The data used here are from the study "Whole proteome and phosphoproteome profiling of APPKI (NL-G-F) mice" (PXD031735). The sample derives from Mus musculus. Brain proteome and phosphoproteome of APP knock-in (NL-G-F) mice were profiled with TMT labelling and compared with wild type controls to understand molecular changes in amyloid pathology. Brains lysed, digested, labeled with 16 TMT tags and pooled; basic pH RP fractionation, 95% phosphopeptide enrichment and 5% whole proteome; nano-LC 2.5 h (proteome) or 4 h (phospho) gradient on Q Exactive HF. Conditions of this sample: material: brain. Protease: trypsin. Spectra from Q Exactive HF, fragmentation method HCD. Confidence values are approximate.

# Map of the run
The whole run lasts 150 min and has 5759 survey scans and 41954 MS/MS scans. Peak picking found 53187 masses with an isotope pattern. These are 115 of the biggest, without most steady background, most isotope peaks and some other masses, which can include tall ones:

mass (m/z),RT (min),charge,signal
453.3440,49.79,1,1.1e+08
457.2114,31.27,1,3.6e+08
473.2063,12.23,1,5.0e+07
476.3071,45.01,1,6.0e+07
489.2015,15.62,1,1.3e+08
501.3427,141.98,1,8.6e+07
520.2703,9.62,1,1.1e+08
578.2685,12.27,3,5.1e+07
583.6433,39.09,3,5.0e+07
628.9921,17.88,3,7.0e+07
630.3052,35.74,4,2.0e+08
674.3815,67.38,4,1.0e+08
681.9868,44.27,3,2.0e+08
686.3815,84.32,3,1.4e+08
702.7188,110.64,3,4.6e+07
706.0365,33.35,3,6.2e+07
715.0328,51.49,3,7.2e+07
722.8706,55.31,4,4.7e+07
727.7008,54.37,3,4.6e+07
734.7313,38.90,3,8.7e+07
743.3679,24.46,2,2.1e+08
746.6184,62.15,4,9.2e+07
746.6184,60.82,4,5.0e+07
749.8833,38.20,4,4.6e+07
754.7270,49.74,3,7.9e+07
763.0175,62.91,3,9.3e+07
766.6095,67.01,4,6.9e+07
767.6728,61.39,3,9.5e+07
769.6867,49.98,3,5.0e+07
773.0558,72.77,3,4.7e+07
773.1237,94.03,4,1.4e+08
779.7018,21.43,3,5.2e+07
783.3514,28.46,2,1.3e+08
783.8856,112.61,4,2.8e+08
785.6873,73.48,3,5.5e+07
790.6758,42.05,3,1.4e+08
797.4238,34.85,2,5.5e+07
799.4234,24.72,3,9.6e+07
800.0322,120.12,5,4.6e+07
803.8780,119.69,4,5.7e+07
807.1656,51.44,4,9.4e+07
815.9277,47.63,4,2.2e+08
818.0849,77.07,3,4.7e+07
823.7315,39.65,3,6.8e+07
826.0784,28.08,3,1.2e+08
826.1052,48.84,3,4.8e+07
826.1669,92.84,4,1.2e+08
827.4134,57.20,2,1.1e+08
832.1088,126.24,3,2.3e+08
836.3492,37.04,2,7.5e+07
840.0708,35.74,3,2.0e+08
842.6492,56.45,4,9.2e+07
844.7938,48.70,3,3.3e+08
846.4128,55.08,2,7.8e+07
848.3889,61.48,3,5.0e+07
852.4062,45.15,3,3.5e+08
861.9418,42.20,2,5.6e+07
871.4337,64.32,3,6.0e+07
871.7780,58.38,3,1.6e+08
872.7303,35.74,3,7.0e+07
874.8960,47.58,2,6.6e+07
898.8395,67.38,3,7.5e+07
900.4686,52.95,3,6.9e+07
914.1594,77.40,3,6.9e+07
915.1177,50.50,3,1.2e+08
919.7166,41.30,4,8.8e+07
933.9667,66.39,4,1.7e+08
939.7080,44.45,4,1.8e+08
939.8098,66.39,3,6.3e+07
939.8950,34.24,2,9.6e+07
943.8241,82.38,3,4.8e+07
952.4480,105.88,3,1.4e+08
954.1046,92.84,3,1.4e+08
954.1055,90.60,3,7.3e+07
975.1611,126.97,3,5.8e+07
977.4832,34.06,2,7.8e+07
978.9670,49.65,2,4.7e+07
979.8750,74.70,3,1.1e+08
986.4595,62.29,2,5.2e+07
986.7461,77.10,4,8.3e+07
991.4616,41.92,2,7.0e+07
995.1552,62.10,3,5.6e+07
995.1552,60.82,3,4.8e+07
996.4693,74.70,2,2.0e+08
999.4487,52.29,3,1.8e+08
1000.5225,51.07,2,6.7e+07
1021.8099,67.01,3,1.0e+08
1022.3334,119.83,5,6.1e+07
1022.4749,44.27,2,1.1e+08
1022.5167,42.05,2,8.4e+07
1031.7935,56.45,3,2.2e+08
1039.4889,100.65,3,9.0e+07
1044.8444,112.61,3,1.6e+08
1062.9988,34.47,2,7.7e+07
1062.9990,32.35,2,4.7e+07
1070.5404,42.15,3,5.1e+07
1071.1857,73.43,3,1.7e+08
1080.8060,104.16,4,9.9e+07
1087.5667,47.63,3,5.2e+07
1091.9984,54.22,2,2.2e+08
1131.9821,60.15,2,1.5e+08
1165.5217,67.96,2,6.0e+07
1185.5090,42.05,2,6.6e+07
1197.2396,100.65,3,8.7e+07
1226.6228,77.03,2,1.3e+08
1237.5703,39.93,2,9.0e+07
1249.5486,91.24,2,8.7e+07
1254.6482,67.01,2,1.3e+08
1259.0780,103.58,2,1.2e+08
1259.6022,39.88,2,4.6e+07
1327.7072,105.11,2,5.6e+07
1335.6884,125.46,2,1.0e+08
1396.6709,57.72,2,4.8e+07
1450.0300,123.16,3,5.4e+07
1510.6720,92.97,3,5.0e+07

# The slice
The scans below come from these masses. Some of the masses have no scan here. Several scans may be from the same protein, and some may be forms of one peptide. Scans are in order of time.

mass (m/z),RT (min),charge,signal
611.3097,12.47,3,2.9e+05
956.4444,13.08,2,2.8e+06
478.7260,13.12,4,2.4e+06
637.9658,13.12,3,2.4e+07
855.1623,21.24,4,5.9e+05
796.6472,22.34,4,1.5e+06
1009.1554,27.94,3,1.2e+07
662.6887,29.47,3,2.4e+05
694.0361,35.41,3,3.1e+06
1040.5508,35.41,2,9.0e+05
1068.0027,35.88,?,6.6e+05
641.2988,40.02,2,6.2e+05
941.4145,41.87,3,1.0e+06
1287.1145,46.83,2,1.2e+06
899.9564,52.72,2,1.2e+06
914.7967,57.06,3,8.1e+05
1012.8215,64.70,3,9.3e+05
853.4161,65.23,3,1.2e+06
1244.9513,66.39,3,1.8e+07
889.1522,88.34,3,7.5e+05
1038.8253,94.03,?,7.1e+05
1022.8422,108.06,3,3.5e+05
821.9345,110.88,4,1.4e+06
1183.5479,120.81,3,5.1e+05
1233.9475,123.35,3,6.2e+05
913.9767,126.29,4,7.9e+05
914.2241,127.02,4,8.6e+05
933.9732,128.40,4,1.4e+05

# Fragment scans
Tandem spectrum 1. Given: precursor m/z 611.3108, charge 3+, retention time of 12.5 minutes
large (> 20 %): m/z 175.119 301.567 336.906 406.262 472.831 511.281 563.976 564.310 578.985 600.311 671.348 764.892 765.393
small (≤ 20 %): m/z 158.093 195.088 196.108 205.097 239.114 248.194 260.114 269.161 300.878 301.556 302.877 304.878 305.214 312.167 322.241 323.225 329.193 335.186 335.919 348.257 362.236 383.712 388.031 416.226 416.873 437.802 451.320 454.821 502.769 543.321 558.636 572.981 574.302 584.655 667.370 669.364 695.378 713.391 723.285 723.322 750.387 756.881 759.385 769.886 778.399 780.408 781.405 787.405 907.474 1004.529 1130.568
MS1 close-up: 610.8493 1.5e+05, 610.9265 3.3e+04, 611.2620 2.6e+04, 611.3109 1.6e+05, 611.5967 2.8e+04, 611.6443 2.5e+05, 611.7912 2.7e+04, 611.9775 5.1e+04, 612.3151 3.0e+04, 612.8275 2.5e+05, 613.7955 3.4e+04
Sequences that fit:
#1 [+304.2071]-THTS[+79.9663]PPRAPSSPGR, probability 0.70
#2 [+304.2071]-THT[+79.9663]SPPRAPSSPGR, probability 0.30
Protein: Hepatic and glial cell adhesion molecule (Hepacam, Q640R3)
Peak identities (best match): y1 +R = 175.119; y3 +PG = 329.193; y4 +S = 416.226; y6 +PS = 600.311; y7 +A = 671.348; y10²⁺ +PPR = 511.281; b1 +[+304.2071]-T = 406.262; b2 +H = 543.321; y1-NH3 = 158.093; y3-NH3 = 312.167; y9-NH3 = 907.474; y10-NH3 = 1004.529; y10-NH3²⁺ = 502.769; b4-H3PO4 = 713.391; intact tag = 305.214

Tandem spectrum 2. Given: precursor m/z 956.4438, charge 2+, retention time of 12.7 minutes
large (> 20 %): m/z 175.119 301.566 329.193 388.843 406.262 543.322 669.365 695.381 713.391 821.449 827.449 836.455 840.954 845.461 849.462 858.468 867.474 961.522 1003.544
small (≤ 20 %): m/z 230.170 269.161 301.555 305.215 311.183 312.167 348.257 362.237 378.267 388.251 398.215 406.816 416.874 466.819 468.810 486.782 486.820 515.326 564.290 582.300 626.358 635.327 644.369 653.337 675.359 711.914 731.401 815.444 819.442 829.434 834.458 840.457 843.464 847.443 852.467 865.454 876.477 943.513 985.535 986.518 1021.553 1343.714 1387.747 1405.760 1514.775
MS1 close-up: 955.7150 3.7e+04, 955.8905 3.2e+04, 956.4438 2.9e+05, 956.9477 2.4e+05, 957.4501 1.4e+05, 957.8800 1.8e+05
Sequences that fit:
#1 [+304.2071]-THTS[+79.9663]PPRAPSS[+79.9663]PGR, probability 0.98
Protein: Hepatic and glial cell adhesion molecule (Hepacam, Q640R3)
Peak identities: y1 +R = 175.119; y3 +PG = 329.193; b1 +[+304.2071]-T = 406.262; b2 +H = 543.322; b3 +T = 644.369; y3-H2O = 311.183; y3-NH3 = 312.167; y4-H3PO4 = 398.215; y6-H3PO4 = 582.300; y7-H3PO4 = 653.337; y10-H3PO4 = 1003.544; b3-H2O = 626.358; b4-H3PO4 = 713.391; a1 = 378.267; a2 = 515.326; intact tag = 305.215

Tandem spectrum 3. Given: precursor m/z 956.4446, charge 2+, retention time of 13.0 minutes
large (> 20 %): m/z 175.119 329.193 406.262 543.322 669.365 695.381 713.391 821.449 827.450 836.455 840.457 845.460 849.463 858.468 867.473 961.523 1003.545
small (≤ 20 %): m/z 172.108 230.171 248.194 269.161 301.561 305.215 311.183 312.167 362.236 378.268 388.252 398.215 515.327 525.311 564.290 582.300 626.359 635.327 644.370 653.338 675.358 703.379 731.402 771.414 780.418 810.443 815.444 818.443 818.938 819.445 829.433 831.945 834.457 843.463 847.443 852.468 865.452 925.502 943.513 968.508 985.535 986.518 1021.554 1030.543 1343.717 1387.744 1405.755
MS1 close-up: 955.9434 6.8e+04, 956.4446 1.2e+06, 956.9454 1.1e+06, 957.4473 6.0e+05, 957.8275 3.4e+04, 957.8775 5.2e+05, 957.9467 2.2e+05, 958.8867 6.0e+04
The same precursor as scan 2 and at about the same time. The peaks in common include that scan's b1, b2, b3, y1 and y3.
Sequences that fit:
#1 [+304.2071]-THTS[+79.9663]PPRAPSS[+79.9663]PGR, probability 0.95
Protein: Hepatic and glial cell adhesion molecule (Hepacam, Q640R3)
Peak identities: y1 +R = 175.119; y3 +PG = 329.193; b1 +[+304.2071]-T = 406.262; b2 +H = 543.322; b3 +T = 644.370; y3-H2O = 311.183; y3-NH3 = 312.167; y4-H3PO4 = 398.215; y6-H3PO4 = 582.300; y7-H3PO4 = 653.338; y10-H3PO4 = 1003.545; b2-H2O = 525.311; b3-H2O = 626.359; b4-H3PO4 = 713.391; b5-H3PO4 = 810.443; a1 = 378.268; a2 = 515.327; intact tag = 305.215

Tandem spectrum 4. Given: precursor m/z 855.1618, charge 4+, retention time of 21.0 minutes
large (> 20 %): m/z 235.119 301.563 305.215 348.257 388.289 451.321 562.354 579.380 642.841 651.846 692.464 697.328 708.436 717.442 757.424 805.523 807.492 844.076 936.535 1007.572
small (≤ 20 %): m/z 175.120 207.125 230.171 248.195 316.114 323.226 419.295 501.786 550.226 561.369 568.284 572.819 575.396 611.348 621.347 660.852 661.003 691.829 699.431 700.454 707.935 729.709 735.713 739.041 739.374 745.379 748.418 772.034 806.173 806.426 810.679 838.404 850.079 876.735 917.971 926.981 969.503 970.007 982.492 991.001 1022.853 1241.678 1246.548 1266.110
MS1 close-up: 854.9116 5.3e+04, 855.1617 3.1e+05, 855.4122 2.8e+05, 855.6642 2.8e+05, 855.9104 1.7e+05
Sequences that fit:
#1 [+304.2071]-RRT[+79.9663]QS[+79.9663]SGQDGRPQEEPHAEDLQK[+304.2071], probability 0.35
#2 [+304.2071]-RRTQS[+79.9663]S[+79.9663]GQDGRPQEEPHAEDLQK[+304.2071], probability 0.35
#3 [+304.2071]-RRT[+79.9663]QSS[+79.9663]GQDGRPQEEPHAEDLQK[+304.2071], probability 0.25
Protein: Phosphatidylinositol 4-phosphate 5-kinase type-1 gamma (Pip5k1c, O70161)
Peak identities (best match): y1 +K[+304.2071] = 451.321; y2 +Q = 579.380; y3 +L = 692.464; y4 +D = 807.492; y5 +E = 936.535; y6 +A = 1007.572; y7²⁺ +H = 572.819; y8 +P = 1241.678; y8²⁺ = 621.347; y14²⁺ = 969.503; y2-H2O = 561.369; y2-NH3 = 562.354; b3-H3PO4 = 700.454; b9-H3PO4²⁺ = 691.829; int AED = 316.114; int PHAED = 550.226; intact tag = 305.215; y14²⁺ 13C = 970.007

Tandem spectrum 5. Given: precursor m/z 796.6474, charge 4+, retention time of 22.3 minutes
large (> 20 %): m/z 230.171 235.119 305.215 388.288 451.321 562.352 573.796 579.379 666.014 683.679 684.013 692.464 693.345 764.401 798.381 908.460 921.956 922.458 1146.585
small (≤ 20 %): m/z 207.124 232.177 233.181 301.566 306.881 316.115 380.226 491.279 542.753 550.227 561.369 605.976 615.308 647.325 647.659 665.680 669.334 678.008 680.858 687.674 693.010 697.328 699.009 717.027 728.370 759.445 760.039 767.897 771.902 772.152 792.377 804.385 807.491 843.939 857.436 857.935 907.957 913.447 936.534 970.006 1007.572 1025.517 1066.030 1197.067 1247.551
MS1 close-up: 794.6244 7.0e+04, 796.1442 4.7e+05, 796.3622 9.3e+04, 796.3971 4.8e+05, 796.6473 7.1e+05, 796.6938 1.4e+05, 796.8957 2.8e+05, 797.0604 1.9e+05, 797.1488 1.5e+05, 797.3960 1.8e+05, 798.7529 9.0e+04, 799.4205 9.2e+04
Sequences that fit:
#1 [+304.2071]-RTQS[+79.9663]SGQDGRPQEEPHAEDLQK[+304.2071] as its M+2 isotope, probability 0.45
#2 [+304.2071]-RTQSS[+79.9663]GQDGRPQEEPHAEDLQK[+304.2071] as its M+2 isotope, probability 0.20
#3 [+304.2071]-RT[+79.9663]QSSGQDGRPQEEPHAEDLQK[+304.2071] as its M+2 isotope, probability 0.20
Protein: Phosphatidylinositol 4-phosphate 5-kinase type-1 gamma (Pip5k1c, O70161)
Peak identities (best match): y1 +K[+304.2071] = 451.321; y2 +Q = 579.379; y3 +L = 692.464; y4 +D = 807.491; y5 +E = 936.534; y6 +A = 1007.572; y2-H2O = 561.369; y2-NH3 = 562.352; b4-H3PO4 = 759.445; b4-H3PO4²⁺ = 380.226; b8-H3PO4 = 1146.585; b8-H3PO4²⁺ = 573.796; b14-H3PO4²⁺ = 921.956; int AED = 316.115; int PHAED = 550.227; intact tag = 305.215; b14-H3PO4²⁺ 13C = 922.458

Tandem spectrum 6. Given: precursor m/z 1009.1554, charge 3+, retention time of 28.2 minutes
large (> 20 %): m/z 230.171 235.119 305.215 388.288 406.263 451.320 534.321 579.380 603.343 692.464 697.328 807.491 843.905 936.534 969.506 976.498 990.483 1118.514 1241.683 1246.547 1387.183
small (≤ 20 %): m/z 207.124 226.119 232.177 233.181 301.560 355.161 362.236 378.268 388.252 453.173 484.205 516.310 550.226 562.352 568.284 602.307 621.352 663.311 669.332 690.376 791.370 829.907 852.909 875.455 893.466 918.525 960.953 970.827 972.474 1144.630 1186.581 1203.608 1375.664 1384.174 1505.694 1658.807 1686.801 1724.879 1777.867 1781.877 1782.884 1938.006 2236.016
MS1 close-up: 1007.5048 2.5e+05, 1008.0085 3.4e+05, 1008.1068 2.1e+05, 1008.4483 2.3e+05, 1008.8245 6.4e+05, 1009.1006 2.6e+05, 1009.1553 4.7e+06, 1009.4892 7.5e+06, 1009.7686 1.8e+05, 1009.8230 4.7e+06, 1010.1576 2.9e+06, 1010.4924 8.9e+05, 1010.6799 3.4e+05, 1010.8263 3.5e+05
Sequences that fit:
#1 [+304.2071]-TQSS[+79.9663]GQDGRPQEEPHAEDLQK[+304.2071], probability 0.60
#2 [+304.2071]-TQS[+79.9663]SGQDGRPQEEPHAEDLQK[+304.2071], probability 0.35
Protein: Phosphatidylinositol 4-phosphate 5-kinase type-1 gamma (Pip5k1c, O70161)
Peak identities (best match): y1 +K[+304.2071] = 451.320; y2 +Q = 579.380; y3 +L = 692.464; y4 +D = 807.491; y5 +E = 936.534; y7 +HA = 1144.630; y8 +P = 1241.683; y12 = 1724.879; y14 +GR = 1938.006; y14²⁺ = 969.506; b1 +[+304.2071]-T = 406.263; b2 +Q = 534.321; b3 +S = 621.352; y2-NH3 = 562.352; y5-H2O = 918.525; b2-H2O = 516.310; b3-H2O = 603.343; b4-H3PO4 = 690.376; b6-H3PO4 = 875.455; b7-H3PO4 = 990.483; b9-H3PO4 = 1203.608; b9-H3PO4²⁺ = 602.307; b13-H3PO4 = 1686.801; b13-H3PO4²⁺ = 843.905; b15-H3PO4²⁺ = 960.953; b18-H3PO4 = 2236.016; b18-H3PO4²⁺ = 1118.514; a1 = 378.268; parent-H3PO4³⁺ = 976.498; int PH-CO = 207.124; int PQ = 226.119; int PH = 235.119; int PQE = 355.161; int HAED = 453.173; int PQEE = 484.205; int PHAED = 550.226; int PHAEDL = 663.311; intact tag = 305.215

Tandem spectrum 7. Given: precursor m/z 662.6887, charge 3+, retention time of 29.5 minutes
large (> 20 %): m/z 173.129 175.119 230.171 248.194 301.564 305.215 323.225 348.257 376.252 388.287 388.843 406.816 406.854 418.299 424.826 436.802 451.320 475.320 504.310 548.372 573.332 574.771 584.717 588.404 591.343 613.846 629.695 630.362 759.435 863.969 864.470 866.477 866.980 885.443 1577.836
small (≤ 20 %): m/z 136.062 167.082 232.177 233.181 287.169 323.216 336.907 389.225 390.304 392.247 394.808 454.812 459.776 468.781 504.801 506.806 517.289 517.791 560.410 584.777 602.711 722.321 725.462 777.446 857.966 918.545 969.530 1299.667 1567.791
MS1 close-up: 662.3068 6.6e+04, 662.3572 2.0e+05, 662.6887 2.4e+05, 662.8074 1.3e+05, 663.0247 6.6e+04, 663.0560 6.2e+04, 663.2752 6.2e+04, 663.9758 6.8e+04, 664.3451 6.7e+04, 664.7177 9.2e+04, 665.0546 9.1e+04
Sequences that fit:
#1 [+304.2071]-LGIHEDS[+79.9663]QNRK[+304.2071] as its M+1 isotope, probability 0.99
Protein: Heat shock protein HSP 90-alpha (Hsp90aa1, P07901)
Peak identities: y1 +K[+304.2071] = 451.320; b1 +[+304.2071]-L = 418.299; b2 +G = 475.320; b3 +I = 588.404; b4 +H = 725.462; b6 +ED = 969.530; y5-H3PO4 = 918.545; y5-H3PO4²⁺ = 459.776; y6-H3PO4²⁺ = 517.289; y8-H3PO4 = 1299.667; a1 = 390.304; a3 = 560.410; parent-H3PO4³⁺ = 629.695; intact tag = 305.215; y6-H3PO4²⁺ 13C = 517.791

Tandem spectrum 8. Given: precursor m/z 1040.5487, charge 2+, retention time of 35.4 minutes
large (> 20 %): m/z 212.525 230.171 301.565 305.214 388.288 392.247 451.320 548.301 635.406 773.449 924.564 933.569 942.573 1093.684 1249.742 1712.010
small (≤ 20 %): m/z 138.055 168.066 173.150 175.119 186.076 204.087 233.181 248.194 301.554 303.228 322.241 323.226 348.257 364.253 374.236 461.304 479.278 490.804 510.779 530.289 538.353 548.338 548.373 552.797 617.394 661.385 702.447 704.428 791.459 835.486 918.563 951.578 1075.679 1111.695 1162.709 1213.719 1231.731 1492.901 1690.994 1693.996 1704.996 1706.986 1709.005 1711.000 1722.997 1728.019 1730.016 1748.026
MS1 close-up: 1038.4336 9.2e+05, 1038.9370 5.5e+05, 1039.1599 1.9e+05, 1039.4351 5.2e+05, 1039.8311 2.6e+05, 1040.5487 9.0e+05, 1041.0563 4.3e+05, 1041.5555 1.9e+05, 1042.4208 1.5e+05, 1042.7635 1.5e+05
Sequences that fit:
#1 [+304.2071]-SSSLK[+304.2071]S[+79.9663]S[+79.9663]PSK[+304.2071], probability 0.55
#2 [+304.2071]-SSS[+79.9663]LK[+304.2071]SS[+79.9663]PSK[+304.2071], probability 0.40
Protein: Phosphatidylinositol 4-phosphate 5-kinase type-1 gamma (Pip5k1c, O70161)
Peak identities (best match): y1 +K[+304.2071] = 451.320; y2 +S = 538.353; y3 +P = 635.406; b1 +[+304.2071]-S = 392.247; b2 +S = 479.278; b5 +SLK[+304.2071] = 1111.695; y3-H2O = 617.394; y4-H3PO4 = 704.428; b3-H2O = 548.301; b4-H2O = 661.385; b5-H2O = 1093.684; a1 = 364.253; intact tag = 305.214

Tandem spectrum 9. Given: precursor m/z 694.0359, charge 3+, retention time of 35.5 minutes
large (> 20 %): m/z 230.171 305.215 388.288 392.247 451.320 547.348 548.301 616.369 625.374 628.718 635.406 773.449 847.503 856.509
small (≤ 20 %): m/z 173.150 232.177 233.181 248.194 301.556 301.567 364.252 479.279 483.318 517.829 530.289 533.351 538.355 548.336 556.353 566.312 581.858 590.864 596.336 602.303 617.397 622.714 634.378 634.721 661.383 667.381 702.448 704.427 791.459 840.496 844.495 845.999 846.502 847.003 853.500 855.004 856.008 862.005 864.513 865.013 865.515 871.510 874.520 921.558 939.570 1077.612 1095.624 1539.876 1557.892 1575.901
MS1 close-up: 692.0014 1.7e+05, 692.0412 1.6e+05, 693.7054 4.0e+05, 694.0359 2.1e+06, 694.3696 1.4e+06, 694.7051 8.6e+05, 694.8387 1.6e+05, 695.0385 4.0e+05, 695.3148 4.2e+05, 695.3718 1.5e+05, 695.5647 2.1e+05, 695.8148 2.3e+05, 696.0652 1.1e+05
Sequences that fit:
#1 [+304.2071]-SSS[+79.9663]LK[+304.2071]SS[+79.9663]PSK[+304.2071], probability 0.65
#2 [+304.2071]-SSSLK[+304.2071]S[+79.9663]S[+79.9663]PSK[+304.2071], probability 0.30
Protein: Phosphatidylinositol 4-phosphate 5-kinase type-1 gamma (Pip5k1c, O70161)
Peak identities (best match): y1 +K[+304.2071] = 451.320; y2 +S = 538.355; y3 +P = 635.406; b1 +[+304.2071]-S = 392.247; b2 +S = 479.279; b5²⁺ +S[+79.9663]LK[+304.2071] = 596.336; y3-H2O = 617.397; y4-H3PO4 = 704.427; y5-H3PO4 = 791.459; b3-H3PO4 = 548.301; b5-H3PO4²⁺ = 547.348; b6-H3PO4²⁺ = 590.864; a1 = 364.252; intact tag = 305.215

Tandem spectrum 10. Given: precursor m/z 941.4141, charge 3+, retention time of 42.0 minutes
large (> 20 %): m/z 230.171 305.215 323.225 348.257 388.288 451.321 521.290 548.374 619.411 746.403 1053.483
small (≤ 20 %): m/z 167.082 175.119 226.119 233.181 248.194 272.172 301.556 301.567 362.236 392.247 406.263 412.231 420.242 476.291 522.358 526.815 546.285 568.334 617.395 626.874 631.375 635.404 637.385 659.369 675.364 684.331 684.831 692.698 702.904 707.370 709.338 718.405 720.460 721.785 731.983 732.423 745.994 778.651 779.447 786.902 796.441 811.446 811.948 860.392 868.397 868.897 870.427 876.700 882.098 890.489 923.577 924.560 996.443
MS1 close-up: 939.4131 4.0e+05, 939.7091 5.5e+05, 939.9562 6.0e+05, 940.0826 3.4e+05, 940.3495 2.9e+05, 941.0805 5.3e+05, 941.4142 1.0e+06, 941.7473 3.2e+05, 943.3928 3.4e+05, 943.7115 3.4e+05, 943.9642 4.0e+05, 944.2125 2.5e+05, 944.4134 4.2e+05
Sequences that fit:
#1 [+304.2071]-TDWSSGDASRPSS[+79.9663]DSADS[+79.9663]PK[+304.2071] as its M+1 isotope, probability 0.40
#2 [+304.2071]-TDWSSGDASRPS[+79.9663]SDSADS[+79.9663]PK[+304.2071] as its M+1 isotope, probability 0.35
#3 [+304.2071]-TDWSSGDASRPSS[+79.9663]DS[+79.9663]ADSPK[+304.2071] as its M+1 isotope, probability 0.05
#4 [+304.2071]-TDWSSGDAS[+79.9663]RPSSDSADS[+79.9663]PK[+304.2071] as its M+1 isotope, probability 0.05
Protein: Rho guanine nucleotide exchange factor 12 (Arhgef12, Q8R4H2)
Peak identities (best match): y1 +K[+304.2071] = 451.321; y2 +P = 548.374; b1 +[+304.2071]-T = 406.263; b2 +D = 521.290; b3 +W = 707.370; b7 = 1053.483; b10²⁺ +ASR = 684.331; y3-H3PO4 = 617.395; y4-H3PO4 = 732.423; y6-H3PO4 = 890.489; b14-H3PO4²⁺ = 868.397; int ASRP = 412.231; intact tag = 305.215; b10²⁺ 13C = 684.831; b14-H3PO4²⁺ 13C = 868.897

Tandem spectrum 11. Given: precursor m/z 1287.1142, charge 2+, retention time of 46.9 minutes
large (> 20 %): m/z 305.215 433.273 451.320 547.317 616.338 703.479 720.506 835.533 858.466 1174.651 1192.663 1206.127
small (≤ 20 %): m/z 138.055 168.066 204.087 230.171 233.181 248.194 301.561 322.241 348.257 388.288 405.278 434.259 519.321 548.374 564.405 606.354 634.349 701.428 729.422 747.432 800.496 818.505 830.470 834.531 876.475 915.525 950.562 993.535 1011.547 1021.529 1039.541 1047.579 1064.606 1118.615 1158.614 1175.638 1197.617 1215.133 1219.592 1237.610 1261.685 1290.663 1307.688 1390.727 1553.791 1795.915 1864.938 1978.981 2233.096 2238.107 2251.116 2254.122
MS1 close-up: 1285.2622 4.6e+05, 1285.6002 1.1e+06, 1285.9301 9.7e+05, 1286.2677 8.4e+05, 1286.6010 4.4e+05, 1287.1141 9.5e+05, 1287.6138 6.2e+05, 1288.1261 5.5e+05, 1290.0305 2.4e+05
Sequences that fit:
#1 [+304.2071]-QNSLEY[+79.9663]M[+15.9949]DQNDDRLK[+304.2071], probability 0.65
#2 [+304.2071]-QNS[+79.9663]LEYM[+15.9949]DQNDDRLK[+304.2071], probability 0.35
Protein: Hepatic and glial cell adhesion molecule (Hepacam, Q640R3)
Peak identities (best match): y1 +K[+304.2071] = 451.320; y2 +L = 564.405; y3 +R = 720.506; y4 +D = 835.533; y5 +D = 950.562; y6 +N = 1064.606; y7 +Q = 1192.663; y8 +D = 1307.688; b1 +[+304.2071]-Q = 433.273; b2 +N = 547.317; b3 +S = 634.349; b4 +L = 747.432; b5 +E = 876.475; y3-NH3 = 703.479; y4-NH3 = 818.505; y6-NH3 = 1047.579; y7-H2O = 1174.651; y7-NH3 = 1175.638; y8-NH3 = 1290.663; y9-CH4SO = 1390.727; b3-H2O = 616.338; b4-H2O = 729.422; b5-H2O = 858.466; a1 = 405.278; a2 = 519.321; a3 = 606.354; intact tag = 305.215

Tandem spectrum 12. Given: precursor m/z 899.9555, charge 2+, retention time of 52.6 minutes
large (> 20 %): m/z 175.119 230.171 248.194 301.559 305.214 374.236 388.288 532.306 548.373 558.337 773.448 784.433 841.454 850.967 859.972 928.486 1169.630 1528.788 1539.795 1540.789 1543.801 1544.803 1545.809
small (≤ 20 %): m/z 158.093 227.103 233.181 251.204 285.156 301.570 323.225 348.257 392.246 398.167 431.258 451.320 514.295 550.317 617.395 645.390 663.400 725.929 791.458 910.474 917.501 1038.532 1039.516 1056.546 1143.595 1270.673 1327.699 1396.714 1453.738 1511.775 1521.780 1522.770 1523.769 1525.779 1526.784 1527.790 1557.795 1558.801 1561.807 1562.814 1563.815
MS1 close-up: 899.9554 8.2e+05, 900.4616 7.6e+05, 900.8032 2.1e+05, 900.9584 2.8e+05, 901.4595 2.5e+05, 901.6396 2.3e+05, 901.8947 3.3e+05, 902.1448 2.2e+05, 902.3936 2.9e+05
Sequences that fit:
#1 [+304.2071]-S[+79.9663]GTIQSGPEGNLVR, probability 0.98
Protein: Volume-regulated anion channel subunit LRRC8C (Lrrc8c, Q8R502)
Peak identities: y1 +R = 175.119; y5 = 558.337; y7 +PE = 784.433; y8 +G = 841.454; y9 +S = 928.486; y10 +Q = 1056.546; y11 +I = 1169.630; y12 +T = 1270.673; y13 +G = 1327.699; y1-NH3 = 158.093; y9-H2O = 910.474; y10-H2O = 1038.532; y10-NH3 = 1039.516; b2-H3PO4 = 431.258; b3-H3PO4 = 532.306; b4-H3PO4 = 645.390; b5-H3PO4 = 773.448; b7-H3PO4 = 917.501; b9-H3PO4 = 1143.595; parent-H3PO4²⁺ = 850.967; int GNL = 285.156; int PEGN = 398.167; intact tag = 305.214

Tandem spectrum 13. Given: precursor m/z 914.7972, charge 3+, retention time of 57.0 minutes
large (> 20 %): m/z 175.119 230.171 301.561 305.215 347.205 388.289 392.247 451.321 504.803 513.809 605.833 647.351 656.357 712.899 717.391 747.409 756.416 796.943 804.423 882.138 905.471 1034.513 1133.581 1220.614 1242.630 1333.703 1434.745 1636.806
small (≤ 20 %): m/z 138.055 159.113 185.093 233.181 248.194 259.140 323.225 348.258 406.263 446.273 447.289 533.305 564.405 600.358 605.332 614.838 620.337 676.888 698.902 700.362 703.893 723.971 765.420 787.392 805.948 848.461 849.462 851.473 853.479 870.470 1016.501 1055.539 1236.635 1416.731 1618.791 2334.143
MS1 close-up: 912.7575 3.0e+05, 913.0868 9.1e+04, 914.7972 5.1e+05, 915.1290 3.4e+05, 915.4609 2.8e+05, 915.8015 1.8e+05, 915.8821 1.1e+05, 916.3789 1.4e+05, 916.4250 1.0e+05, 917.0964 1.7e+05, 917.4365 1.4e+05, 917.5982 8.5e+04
Sequences that fit:
#1 [+304.2071]-SK[+304.2071]S[+79.9663]DSDTLSVETSPSSVATR, probability 0.70
#2 [+304.2071]-S[+79.9663]K[+304.2071]SDSDTLSVETSPSSVATR, probability 0.25
Protein: DNA (cytosine-5)-methyltransferase 1 (Dnmt1, P13864)
Peak identities (best match): y1 +R = 175.119; y3 +AT = 347.205; y4 +V = 446.273; y5 +S = 533.305; y6 +S = 620.337; y7 +P = 717.391; y8 +S = 804.423; y9 +T = 905.471; y10 +E = 1034.513; y11 +V = 1133.581; y12 +S = 1220.614; y13 +L = 1333.703; y14 +T = 1434.745; y16 +SD = 1636.806; b1 +[+304.2071]-S = 392.247; y2-NH3 = 259.140; y7-NH3 = 700.362; y8-NH3 = 787.392; y10-H2O = 1016.501; y14-H2O = 1416.731; y16-H2O = 1618.791; b3-H3PO4²⁺ = 447.289; b4-H3PO4²⁺ = 504.803; b6-H3PO4²⁺ = 605.833; b7-H3PO4²⁺ = 656.357; b8-H3PO4²⁺ = 712.899; b9-H3PO4²⁺ = 756.416; b10-H3PO4²⁺ = 805.948; b11-H3PO4²⁺ = 870.470; parent-H3PO4³⁺ = 882.138; int SP = 185.093; intact tag = 305.215

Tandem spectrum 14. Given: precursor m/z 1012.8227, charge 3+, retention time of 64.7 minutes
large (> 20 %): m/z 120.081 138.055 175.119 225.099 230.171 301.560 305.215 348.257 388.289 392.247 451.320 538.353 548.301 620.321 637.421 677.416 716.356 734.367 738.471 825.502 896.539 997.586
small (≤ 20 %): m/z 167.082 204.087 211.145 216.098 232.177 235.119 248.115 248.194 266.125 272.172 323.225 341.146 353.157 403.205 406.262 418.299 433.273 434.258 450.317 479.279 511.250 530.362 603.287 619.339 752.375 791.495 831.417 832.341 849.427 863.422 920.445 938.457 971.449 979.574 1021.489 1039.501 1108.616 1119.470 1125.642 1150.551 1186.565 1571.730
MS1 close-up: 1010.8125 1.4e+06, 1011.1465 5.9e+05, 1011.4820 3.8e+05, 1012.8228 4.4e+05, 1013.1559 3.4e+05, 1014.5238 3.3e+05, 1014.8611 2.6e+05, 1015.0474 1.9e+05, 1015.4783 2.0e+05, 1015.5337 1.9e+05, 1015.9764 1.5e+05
Sequences that fit:
#1 [+304.2071]-SSS[+79.9663]ADFGTFSTSQSHQTASTVSK[+304.2071], probability 0.95
Protein: Arf-GAP domain and FG repeat-containing protein 1 (Agfg1, Q8K2K6)
Peak identities: y1 +K[+304.2071] = 451.320; y2 +S = 538.353; y3 +V = 637.421; y4 +T = 738.471; y5 +S = 825.502; y6 +A = 896.539; y7 +T = 997.586; y8 +Q = 1125.642; b1 +[+304.2071]-S = 392.247; b2 +S = 479.279; b5 +S[+79.9663]AD = 832.341; y7-H2O = 979.574; y8-NH3 = 1108.616; b3-H3PO4 = 548.301; b4-H3PO4 = 619.339; b5-H3PO4 = 734.367; b7-H3PO4 = 938.457; b8-H3PO4 = 1039.501; b8-H2O = 1119.470; b9-H3PO4 = 1186.565; b16-H3PO4²⁺ = 971.449; int SQ = 216.098; int SH = 225.099; int HQ = 266.125; int QSH = 353.157; F immonium = 120.081; intact tag = 305.215

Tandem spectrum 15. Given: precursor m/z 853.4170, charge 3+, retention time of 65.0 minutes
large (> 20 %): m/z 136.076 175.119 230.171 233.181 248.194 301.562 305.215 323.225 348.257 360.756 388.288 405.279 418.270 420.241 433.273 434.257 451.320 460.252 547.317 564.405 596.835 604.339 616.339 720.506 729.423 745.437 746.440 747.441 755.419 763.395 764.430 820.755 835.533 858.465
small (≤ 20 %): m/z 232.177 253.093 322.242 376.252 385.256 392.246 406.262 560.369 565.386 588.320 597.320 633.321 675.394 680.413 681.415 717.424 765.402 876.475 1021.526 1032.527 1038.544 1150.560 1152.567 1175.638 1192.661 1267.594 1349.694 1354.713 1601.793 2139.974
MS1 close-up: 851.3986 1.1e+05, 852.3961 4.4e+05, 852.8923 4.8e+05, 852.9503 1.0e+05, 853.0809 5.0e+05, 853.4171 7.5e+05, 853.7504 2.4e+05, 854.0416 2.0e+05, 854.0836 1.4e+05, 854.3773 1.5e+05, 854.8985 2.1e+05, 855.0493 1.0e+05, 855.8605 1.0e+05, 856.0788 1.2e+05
Sequences that fit:
#1 [+304.2071]-QNS[+79.9663]LEYMDQNDDRLK[+304.2071] as its M+1 isotope, probability 0.98
Protein: Hepatic and glial cell adhesion molecule (Hepacam, Q640R3)
Peak identities: y1 +K[+304.2071] = 451.320; y2 +L = 564.405; y3 +R = 720.506; y3²⁺ = 360.756; y4 +D = 835.533; y4²⁺ = 418.270; y7 +QND = 1192.661; y7²⁺ = 596.835; y10 +YMD = 1601.793; b1 +[+304.2071]-Q = 433.273; b2 +N = 547.317; y7-NH3 = 1175.638; y7-NH3²⁺ = 588.320; b3-H3PO4 = 616.339; b4-H3PO4 = 729.423; b5-H3PO4 = 858.465; b6-H3PO4 = 1021.526; b7-H3PO4 = 1152.567; b8-H3PO4 = 1267.594; a1 = 405.279; Y immonium = 136.076; intact tag = 305.215

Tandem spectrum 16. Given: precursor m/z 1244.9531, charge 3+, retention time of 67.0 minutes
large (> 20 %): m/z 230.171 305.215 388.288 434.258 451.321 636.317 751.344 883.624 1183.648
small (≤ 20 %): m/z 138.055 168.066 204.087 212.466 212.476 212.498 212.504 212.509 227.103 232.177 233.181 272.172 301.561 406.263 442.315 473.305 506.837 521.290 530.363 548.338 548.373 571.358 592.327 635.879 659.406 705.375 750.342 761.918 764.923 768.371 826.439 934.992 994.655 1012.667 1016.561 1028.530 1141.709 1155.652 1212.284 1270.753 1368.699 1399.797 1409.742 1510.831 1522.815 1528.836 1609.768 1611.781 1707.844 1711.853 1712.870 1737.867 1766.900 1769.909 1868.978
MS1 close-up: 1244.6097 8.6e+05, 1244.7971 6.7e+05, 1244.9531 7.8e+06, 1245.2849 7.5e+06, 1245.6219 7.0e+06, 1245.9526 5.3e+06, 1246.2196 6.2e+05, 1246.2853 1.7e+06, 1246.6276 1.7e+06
Sequences that fit:
#1 [+304.2071]-ESDDK[+304.2071]PEIEDVGS[+79.9663]DEEEEEK[+304.2071]K[+304.2071], probability 0.99
Protein: Heat shock protein HSP 90-alpha (Hsp90aa1, P07901)
Peak identities: y1 +K[+304.2071] = 451.321; y2 +K[+304.2071] = 883.624; y2²⁺ = 442.315; y3 +E = 1012.667; y3²⁺ = 506.837; y4 +E = 1141.709; y4²⁺ = 571.358; y5 +E = 1270.753; y5²⁺ = 635.879; y6 +E = 1399.797; y7 +E = 1528.836; y7²⁺ = 764.923; b1 +[+304.2071]-E = 434.258; b2 +S = 521.290; b3 +D = 636.317; b4 +D = 751.344; b5 +K[+304.2071] = 1183.648; b5²⁺ = 592.327; b7 +PE = 1409.742; b7²⁺ = 705.375; b8 +I = 1522.815; b8²⁺ = 761.918; b9²⁺ +E = 826.439; b10 +D = 1766.900; y3-H2O = 994.655; y7-H2O = 1510.831; y10-H3PO4 = 1769.909; y11-H3PO4 = 1868.978; y11-H3PO4²⁺ = 934.992; a1 = 406.263; a5 = 1155.652; parent-H3PO4³⁺ = 1212.284; int PE = 227.103; int K[+304.2071]P = 530.363; int DK[+304.2071] = 548.338; int K[+304.2071]PE = 659.406; intact tag = 305.215

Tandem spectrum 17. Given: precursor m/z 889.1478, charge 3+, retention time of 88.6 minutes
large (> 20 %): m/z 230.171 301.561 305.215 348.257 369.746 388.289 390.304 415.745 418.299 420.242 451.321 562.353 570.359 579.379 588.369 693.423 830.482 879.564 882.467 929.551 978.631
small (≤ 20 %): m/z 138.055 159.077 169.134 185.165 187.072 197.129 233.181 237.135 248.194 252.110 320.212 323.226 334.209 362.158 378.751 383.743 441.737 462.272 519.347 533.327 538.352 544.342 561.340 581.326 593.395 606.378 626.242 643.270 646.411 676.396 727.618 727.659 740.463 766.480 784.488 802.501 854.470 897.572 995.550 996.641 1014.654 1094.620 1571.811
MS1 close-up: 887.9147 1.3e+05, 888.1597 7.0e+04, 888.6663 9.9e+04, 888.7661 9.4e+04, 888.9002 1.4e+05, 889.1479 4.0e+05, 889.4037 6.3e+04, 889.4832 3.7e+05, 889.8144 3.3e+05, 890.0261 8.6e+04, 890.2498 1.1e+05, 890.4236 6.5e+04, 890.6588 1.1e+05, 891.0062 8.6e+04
Sequences that fit:
#1 [+304.2071]-ITS[+79.9663]PVLVGEENNVVHNQK[+304.2071], probability 0.99
Protein: Rho guanine nucleotide exchange factor 12 (Arhgef12, Q8R4H2)
Peak identities: y1 +K[+304.2071] = 451.321; y2 +Q = 579.379; y3 +N = 693.423; y4 +H = 830.482; y4²⁺ = 415.745; y5 +V = 929.551; y11 = 1571.811; b1 +[+304.2071]-I = 418.299; b2 +T = 519.347; b5 +S[+79.9663]PV = 882.467; b6 +L = 995.550; b7 +V = 1094.620; y2-NH3 = 562.353; y3-NH3 = 676.396; b3-H3PO4 = 588.369; b5-H3PO4 = 784.488; b6-H3PO4 = 897.572; b7-H3PO4 = 996.641; a1 = 390.304; a5 = 854.470; int GE-CO = 159.077; int PV-CO = 169.134; int GE = 187.072; int PV = 197.129; int VH = 237.135; int HN = 252.110; intact tag = 305.215

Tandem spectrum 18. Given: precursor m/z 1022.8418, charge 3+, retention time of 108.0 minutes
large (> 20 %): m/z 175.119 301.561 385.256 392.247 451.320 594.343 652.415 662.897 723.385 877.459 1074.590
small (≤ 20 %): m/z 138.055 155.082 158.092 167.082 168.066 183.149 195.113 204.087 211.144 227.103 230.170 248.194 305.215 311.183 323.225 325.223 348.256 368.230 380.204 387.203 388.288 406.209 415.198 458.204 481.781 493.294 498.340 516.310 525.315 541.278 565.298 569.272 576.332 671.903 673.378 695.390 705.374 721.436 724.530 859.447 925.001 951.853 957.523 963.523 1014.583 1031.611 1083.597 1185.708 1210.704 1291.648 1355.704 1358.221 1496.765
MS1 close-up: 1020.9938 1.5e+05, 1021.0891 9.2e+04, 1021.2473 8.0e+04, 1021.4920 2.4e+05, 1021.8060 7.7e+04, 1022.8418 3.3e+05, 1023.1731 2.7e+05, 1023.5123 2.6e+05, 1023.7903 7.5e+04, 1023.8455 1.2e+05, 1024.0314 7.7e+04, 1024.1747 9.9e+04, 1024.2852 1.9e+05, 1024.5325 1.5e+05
Sequences that fit:
#1 [+304.2071]-STTEPGPPGYSVS[+79.9663]PPVPGRS[+79.9663]PGLPIR, probability 0.80
#2 [+304.2071]-STTEPGPPGYS[+79.9663]VSPPVPGRS[+79.9663]PGLPIR, probability 0.15
Protein: Hepatic and glial cell adhesion molecule (Hepacam, Q640R3)
Peak identities (best match): y1 +R = 175.119; y3 +PI = 385.256; y4 +L = 498.340; y6 +PG = 652.415; y10²⁺ = 565.298; b1 +[+304.2071]-S = 392.247; b2 +T = 493.294; b3 +T = 594.343; b4 +E = 723.385; b6 +PG = 877.459; b10 = 1291.648; y1-NH3 = 158.092; y3-NH3 = 368.230; y7-H3PO4 = 721.436; y10-H3PO4 = 1031.611; y10-H3PO4²⁺ = 516.310; y13-H3PO4²⁺ = 662.897; b3-H2O = 576.332; b4-H2O = 705.374; b6-H2O = 859.447; a4 = 695.390; int PG = 155.082; int LP-CO = 183.149; int PP = 195.113; int LP = 211.144; int EP = 227.103; int PGR = 311.183; int PGPPG = 406.209; int PPGY = 415.198; int PGPPGY = 569.272; intact tag = 305.215

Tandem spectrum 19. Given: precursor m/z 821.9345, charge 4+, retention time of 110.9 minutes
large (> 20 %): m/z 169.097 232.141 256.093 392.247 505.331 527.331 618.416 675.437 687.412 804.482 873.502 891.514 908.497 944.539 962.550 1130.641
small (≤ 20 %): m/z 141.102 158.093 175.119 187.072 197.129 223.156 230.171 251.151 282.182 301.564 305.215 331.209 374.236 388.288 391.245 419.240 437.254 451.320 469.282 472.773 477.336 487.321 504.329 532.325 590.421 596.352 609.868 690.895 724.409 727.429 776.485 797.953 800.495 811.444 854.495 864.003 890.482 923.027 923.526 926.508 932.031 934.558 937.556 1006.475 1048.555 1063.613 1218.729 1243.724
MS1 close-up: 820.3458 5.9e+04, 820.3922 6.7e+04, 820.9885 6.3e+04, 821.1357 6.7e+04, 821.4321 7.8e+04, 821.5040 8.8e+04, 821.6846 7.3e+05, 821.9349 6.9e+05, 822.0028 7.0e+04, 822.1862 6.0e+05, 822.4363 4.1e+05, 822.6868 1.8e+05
Sequences that fit:
#1 [+304.2071]-SLLGESAPALHLNK[+304.2071]GT[+79.9663]PSQS[+79.9663]PVVGR as its M+1 isotope, probability 0.98
Protein: Arf-GAP domain and FG repeat-containing protein 1 (Agfg1, Q8K2K6)
Peak identities: y1 +R = 175.119; y2 +G = 232.141; y3 +V = 331.209; y5 +PV = 527.331; y9 = 1006.475; b1 +[+304.2071]-S = 392.247; b2 +L = 505.331; b3 +L = 618.416; b4 +G = 675.437; b5 +E = 804.482; b6 +S = 891.514; b7 +A = 962.550; b9 +PA = 1130.641; b10 +L = 1243.724; b11²⁺ +H = 690.895; y1-NH3 = 158.093; y6-H3PO4 = 596.352; y7-H3PO4 = 724.409; y8-H3PO4 = 811.444; y9-H3PO4 = 908.497; b2-H2O = 487.321; b6-H2O = 873.502; b7-H2O = 944.539; a2 = 477.336; a3 = 590.421; a5 = 776.485; a7 = 934.558; int AP-CO = 141.102; int AP = 169.097; int GE = 187.072; int PV = 197.129; int LH-CO = 223.156; int LH = 251.151; int PAL = 282.182; int PALH = 419.240; int PALHL = 532.325; intact tag = 305.215

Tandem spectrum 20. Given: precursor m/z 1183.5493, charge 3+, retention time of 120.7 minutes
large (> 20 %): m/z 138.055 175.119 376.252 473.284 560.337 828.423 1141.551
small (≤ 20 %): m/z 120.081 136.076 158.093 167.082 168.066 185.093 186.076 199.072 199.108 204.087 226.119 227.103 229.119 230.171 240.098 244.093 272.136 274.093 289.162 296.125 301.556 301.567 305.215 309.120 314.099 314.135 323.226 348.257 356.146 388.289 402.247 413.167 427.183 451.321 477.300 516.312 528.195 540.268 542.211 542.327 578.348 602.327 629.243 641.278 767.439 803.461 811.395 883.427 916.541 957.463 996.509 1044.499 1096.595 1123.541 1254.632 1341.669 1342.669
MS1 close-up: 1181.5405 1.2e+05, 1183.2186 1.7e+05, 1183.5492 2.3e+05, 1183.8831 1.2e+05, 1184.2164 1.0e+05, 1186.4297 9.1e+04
Sequences that fit:
#1 [+304.2071]-ATTPQLT[+79.9663]DVS[+79.9663]EDLDQQSLPSEPEEALNR as its M+1 isotope, probability 0.80
#2 [+304.2071]-ATT[+79.9663]PQLT[+79.9663]DVSEDLDQQSLPSEPEEALNR as its M+1 isotope, probability 0.05
Protein: Reticulophagy regulator 2 (Retreg2, Q6NS82)
Peak identities (best match): y1 +R = 175.119; y2 +N = 289.162; y3 +L = 402.247; y4 +A = 473.284; y5 +E = 602.327; y7 +PE = 828.423; y8 +E = 957.463; y9 +S = 1044.499; y10 +P = 1141.551; y11 +L = 1254.632; y12 +S = 1341.669; b1 +[+304.2071]-A = 376.252; b2 +T = 477.300; b3 +T = 578.348; b5 +PQ = 803.461; b6 +L = 916.541; y1-NH3 = 158.093; y2-NH3 = 272.136; y7-NH3 = 811.395; y10-H2O = 1123.541; b3-H2O = 560.337; a1 = 348.257; int PS-H2O = 167.082; int PS = 185.093; int TP = 199.108; int PQ = 226.119; int EP = 227.103; int DL = 229.119; int DQ = 244.093; int PSE-H2O = 296.125; int PSE = 314.135; int EPE = 356.146; int PEEA = 427.183; int PEEAL = 540.268; intact tag = 305.215; y12 13C = 1342.669

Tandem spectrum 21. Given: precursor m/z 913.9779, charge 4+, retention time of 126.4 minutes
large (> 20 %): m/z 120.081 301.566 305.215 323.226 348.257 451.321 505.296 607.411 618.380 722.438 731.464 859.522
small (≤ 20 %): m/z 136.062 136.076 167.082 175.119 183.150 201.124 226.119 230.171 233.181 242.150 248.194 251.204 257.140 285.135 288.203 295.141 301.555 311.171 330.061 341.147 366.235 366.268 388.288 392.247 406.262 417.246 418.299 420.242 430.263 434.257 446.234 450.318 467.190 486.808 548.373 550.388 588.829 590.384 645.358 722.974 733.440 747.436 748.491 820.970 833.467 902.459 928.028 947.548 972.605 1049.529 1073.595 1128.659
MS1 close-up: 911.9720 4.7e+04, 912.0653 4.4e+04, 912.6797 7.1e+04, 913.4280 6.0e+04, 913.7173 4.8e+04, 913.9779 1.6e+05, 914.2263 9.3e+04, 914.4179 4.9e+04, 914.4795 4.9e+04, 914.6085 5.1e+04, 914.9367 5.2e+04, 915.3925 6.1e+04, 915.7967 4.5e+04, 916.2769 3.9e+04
Sequences that fit:
#1 [+304.2071]-EALLQLSSPLHFVNTHFNGAGS[+79.9663]PQDGVK[+304.2071] as its M+1 isotope, probability 0.85
#2 [+304.2071]-EALLQLSSPLHFVNT[+79.9663]HFNGAGSPQDGVK[+304.2071] as its M+1 isotope, probability 0.05
Protein: Reticulophagy regulator 2 (Retreg2, Q6NS82)
Peak identities (best match): y1 +K[+304.2071] = 451.321; y2 +V = 550.388; y3 +G = 607.411; y4 +D = 722.438; y6 +PQ = 947.548; b1 +[+304.2071]-E = 434.257; b2 +A = 505.296; b3 +L = 618.380; b4 +L = 731.464; b5 +Q = 859.522; b6 +L = 972.605; b11²⁺ = 747.436; b12²⁺ +F = 820.970; b22³⁺ = 902.459; y5-NH3 = 833.467; y8-H3PO4 = 1073.595; b8-H2O = 1128.659; a1 = 406.262; a3 = 590.384; int LS = 201.124; int PQ = 226.119; int LQ = 242.150; int HF-CO = 257.140; int HF = 285.135; int PQD = 341.147; F immonium = 120.081; intact tag = 305.215

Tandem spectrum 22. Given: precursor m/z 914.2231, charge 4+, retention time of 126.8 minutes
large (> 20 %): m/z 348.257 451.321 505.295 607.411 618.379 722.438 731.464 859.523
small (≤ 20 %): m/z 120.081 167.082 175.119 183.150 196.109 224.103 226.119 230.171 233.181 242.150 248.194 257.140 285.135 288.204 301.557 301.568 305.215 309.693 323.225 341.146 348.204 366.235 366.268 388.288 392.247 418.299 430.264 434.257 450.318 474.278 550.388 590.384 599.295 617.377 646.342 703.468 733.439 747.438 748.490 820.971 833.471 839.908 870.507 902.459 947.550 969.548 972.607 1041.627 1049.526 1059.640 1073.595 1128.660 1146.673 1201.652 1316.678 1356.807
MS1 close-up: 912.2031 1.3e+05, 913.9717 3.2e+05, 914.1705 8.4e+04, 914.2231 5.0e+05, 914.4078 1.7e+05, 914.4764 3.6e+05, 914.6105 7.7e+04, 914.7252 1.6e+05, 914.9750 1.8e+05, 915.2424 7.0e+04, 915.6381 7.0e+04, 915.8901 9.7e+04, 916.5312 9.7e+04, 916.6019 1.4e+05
Sequences that fit:
#1 [+304.2071]-EALLQLSSPLHFVNTHFNGAGS[+79.9663]PQDGVK[+304.2071] as its M+2 isotope, probability 0.45
#2 [+304.2071]-EALLQLSSPLHFVNT[+79.9663]HFN[+0.9840]GAGSPQDGVK[+304.2071] as its M+1 isotope, probability 0.35
#3 [+304.2071]-EALLQLSSPLHFVN[+0.9840]T[+79.9663]HFNGAGSPQDGVK[+304.2071] as its M+1 isotope, probability 0.15
Protein: Reticulophagy regulator 2 (Retreg2, Q6NS82)
Peak identities (best match): y1 +K[+304.2071] = 451.321; y2 +V = 550.388; y3 +G = 607.411; y4 +D = 722.438; y6 +PQ = 947.550; y6²⁺ = 474.278; b1 +[+304.2071]-E = 434.257; b2 +A = 505.295; b3 +L = 618.379; b4 +L = 731.464; b5 +Q = 859.523; b6 +L = 972.607; b7 +S = 1059.640; b8 +S = 1146.673; b10 +PL = 1356.807; b11²⁺ +H = 747.438; b12²⁺ +F = 820.971; b13²⁺ +V = 870.507; b22³⁺ = 902.459; y5-NH3 = 833.471; y8-H3PO4 = 1073.595; y10-H3PO4 = 1201.652; b7-H2O = 1041.627; b8-H2O = 1128.660; a3 = 590.384; a4 = 703.468; int PQ = 226.119; int LQ = 242.150; int HF-CO = 257.140; int HF = 285.135; int PQD = 341.146; int PLH = 348.204; F immonium = 120.081; intact tag = 305.215

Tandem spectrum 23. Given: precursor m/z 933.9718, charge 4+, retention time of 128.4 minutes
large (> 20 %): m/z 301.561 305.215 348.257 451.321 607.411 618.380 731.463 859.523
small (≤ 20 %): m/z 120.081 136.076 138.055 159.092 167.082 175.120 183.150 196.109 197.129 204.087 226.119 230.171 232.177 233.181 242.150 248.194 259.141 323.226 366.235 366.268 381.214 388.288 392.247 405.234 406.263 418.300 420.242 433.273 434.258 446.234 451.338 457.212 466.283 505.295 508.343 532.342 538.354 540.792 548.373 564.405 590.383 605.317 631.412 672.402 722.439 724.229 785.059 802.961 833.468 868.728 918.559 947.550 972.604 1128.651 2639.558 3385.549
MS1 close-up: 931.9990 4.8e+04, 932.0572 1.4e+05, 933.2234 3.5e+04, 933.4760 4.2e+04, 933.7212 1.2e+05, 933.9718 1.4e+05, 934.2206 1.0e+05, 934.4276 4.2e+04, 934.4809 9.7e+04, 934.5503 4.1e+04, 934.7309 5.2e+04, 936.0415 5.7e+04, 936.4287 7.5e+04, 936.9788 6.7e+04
Sequences that fit:
#1 [+304.2071]-EALLQLSS[+79.9663]PLHFVNTHFNGAGS[+79.9663]PQDGVK[+304.2071] as its M+1 isotope, probability 0.40
#2 [+304.2071]-EALLQLSS[+79.9663]PLHFVNT[+79.9663]HFNGAGSPQDGVK[+304.2071] as its M+1 isotope, probability 0.20
#3 [+304.2071]-EALLQLS[+79.9663]SPLHFVNTHFNGAGS[+79.9663]PQDGVK[+304.2071] as its M+1 isotope, probability 0.10
#4 [+304.2071]-EALLQLS[+79.9663]S[+79.9663]PLHFVNTHFNGAGSPQDGVK[+304.2071] as its M+1 isotope, probability 0.05
Protein: Reticulophagy regulator 2 (Retreg2, Q6NS82), if the peptide is right
Peak identities (best match): y1 +K[+304.2071] = 451.321; y3 +GV = 607.411; y4 +D = 722.439; y6 +PQ = 947.550; b1 +[+304.2071]-E = 434.258; b2 +A = 505.295; b3 +L = 618.380; b4 +L = 731.463; b5 +Q = 859.523; b6 +L = 972.604; y5-NH3 = 833.468; b8-H3PO4 = 1128.651; a1 = 406.263; a3 = 590.383; int PQ = 226.119; int LQ = 242.150; F immonium = 120.081; intact tag = 305.215

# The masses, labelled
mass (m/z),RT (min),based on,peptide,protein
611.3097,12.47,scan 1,[+304.2071]-THTS[+79.9663]PPRAPSSPGR (site uncertain),Hepacam
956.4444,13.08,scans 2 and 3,[+304.2071]-THTS[+79.9663]PPRAPSS[+79.9663]PGR,Hepacam
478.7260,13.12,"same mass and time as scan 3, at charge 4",[+304.2071]-THTS[+79.9663]PPRAPSS[+79.9663]PGR,Hepacam
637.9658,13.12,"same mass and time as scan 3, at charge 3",[+304.2071]-THTS[+79.9663]PPRAPSS[+79.9663]PGR,Hepacam
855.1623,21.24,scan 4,[+304.2071]-RRT[+79.9663]QS[+79.9663]SGQDGRPQEEPHAEDLQK[+304.2071] (site uncertain),Pip5k1c
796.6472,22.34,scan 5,[+304.2071]-RTQS[+79.9663]SGQDGRPQEEPHAEDLQK[+304.2071] as its M+2 isotope (site uncertain),Pip5k1c
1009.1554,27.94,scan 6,[+304.2071]-TQSS[+79.9663]GQDGRPQEEPHAEDLQK[+304.2071] (site uncertain),Pip5k1c
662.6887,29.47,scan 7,[+304.2071]-LGIHEDS[+79.9663]QNRK[+304.2071] as its M+1 isotope,Hsp90aa1
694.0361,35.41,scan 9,[+304.2071]-SSS[+79.9663]LK[+304.2071]SS[+79.9663]PSK[+304.2071] (site uncertain),Pip5k1c
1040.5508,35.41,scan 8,[+304.2071]-SSSLK[+304.2071]S[+79.9663]S[+79.9663]PSK[+304.2071] (site uncertain),Pip5k1c
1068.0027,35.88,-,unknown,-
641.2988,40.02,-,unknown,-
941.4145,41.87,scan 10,[+304.2071]-TDWSSGDASRPSS[+79.9663]DSADS[+79.9663]PK[+304.2071] as its M+1 isotope (site uncertain),Arhgef12
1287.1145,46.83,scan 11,[+304.2071]-QNSLEY[+79.9663]M[+15.9949]DQNDDRLK[+304.2071] (site uncertain),Hepacam
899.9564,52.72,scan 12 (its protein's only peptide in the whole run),[+304.2071]-S[+79.9663]GTIQSGPEGNLVR,Lrrc8c (rests on one peptide)
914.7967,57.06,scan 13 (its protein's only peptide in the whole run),[+304.2071]-SK[+304.2071]S[+79.9663]DSDTLSVETSPSSVATR (site uncertain),Dnmt1 (rests on one peptide)
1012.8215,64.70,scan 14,[+304.2071]-SSS[+79.9663]ADFGTFSTSQSHQTASTVSK[+304.2071],Agfg1
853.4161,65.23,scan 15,[+304.2071]-QNS[+79.9663]LEYMDQNDDRLK[+304.2071] as its M+1 isotope,Hepacam
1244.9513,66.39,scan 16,[+304.2071]-ESDDK[+304.2071]PEIEDVGS[+79.9663]DEEEEEK[+304.2071]K[+304.2071],Hsp90aa1
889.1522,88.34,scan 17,[+304.2071]-ITS[+79.9663]PVLVGEENNVVHNQK[+304.2071],Arhgef12
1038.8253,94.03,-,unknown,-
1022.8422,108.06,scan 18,[+304.2071]-STTEPGPPGYSVS[+79.9663]PPVPGRS[+79.9663]PGLPIR (site uncertain),Hepacam
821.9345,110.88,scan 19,[+304.2071]-SLLGESAPALHLNK[+304.2071]GT[+79.9663]PSQS[+79.9663]PVVGR as its M+1 isotope,Agfg1
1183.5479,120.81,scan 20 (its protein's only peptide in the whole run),[+304.2071]-ATTPQLT[+79.9663]DVS[+79.9663]EDLDQQSLPSEPEEALNR as its M+1 isotope (site uncertain),Retreg2 (rests on one peptide)
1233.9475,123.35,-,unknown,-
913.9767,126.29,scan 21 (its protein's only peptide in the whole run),[+304.2071]-EALLQLSSPLHFVNTHFNGAGS[+79.9663]PQDGVK[+304.2071] as its M+1 isotope (site uncertain),Retreg2 (rests on one peptide)
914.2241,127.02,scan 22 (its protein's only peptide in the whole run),[+304.2071]-EALLQLSSPLHFVNTHFNGAGS[+79.9663]PQDGVK[+304.2071] as its M+2 isotope (modification uncertain),Retreg2 (rests on one peptide)
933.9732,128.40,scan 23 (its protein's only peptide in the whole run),[+304.2071]-EALLQLSS[+79.9663]PLHFVNTHFNGAGS[+79.9663]PQDGVK[+304.2071] as its M+1 isotope (only a guess),"Retreg2, if the peptide is right (rests on one peptide)"

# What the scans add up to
- Scans 1, 2, 3, 11, 15 and 18: 3 peptides of Hepatic and glial cell adhesion molecule (Hepacam, Q640R3). These scans cover residues 278-292, 333-358 and 376-389 of its 418 residues.
- Scans 4, 5, 6, 8 and 9: 4 peptides of Phosphatidylinositol 4-phosphate 5-kinase type-1 gamma (Pip5k1c, O70161). These scans cover residues 447-456 and 550-572 of its 661 residues.
- Scans 7 and 16: 2 peptides of Heat shock protein HSP 90-alpha (Hsp90aa1, P07901). These scans cover residues 251-271 and 448-458 of its 733 residues.
- Scans 10 and 17: 2 peptides of Rho guanine nucleotide exchange factor 12 (Arhgef12, Q8R4H2). These scans cover residues 188-205 and 292-311 of its 1543 residues.
- Scans 14 and 19: 2 peptides of Arf-GAP domain and FG repeat-containing protein 1 (Agfg1, Q8K2K6). These scans cover residues 162-186 and 291-313 of its 561 residues.
- Scans 20, 21 and 22: 2 peptides of Reticulophagy regulator 2 (Retreg2, Q6NS82). These scans cover residues 323-350 and 389-416 of its 541 residues. Scan 23 may belong here too.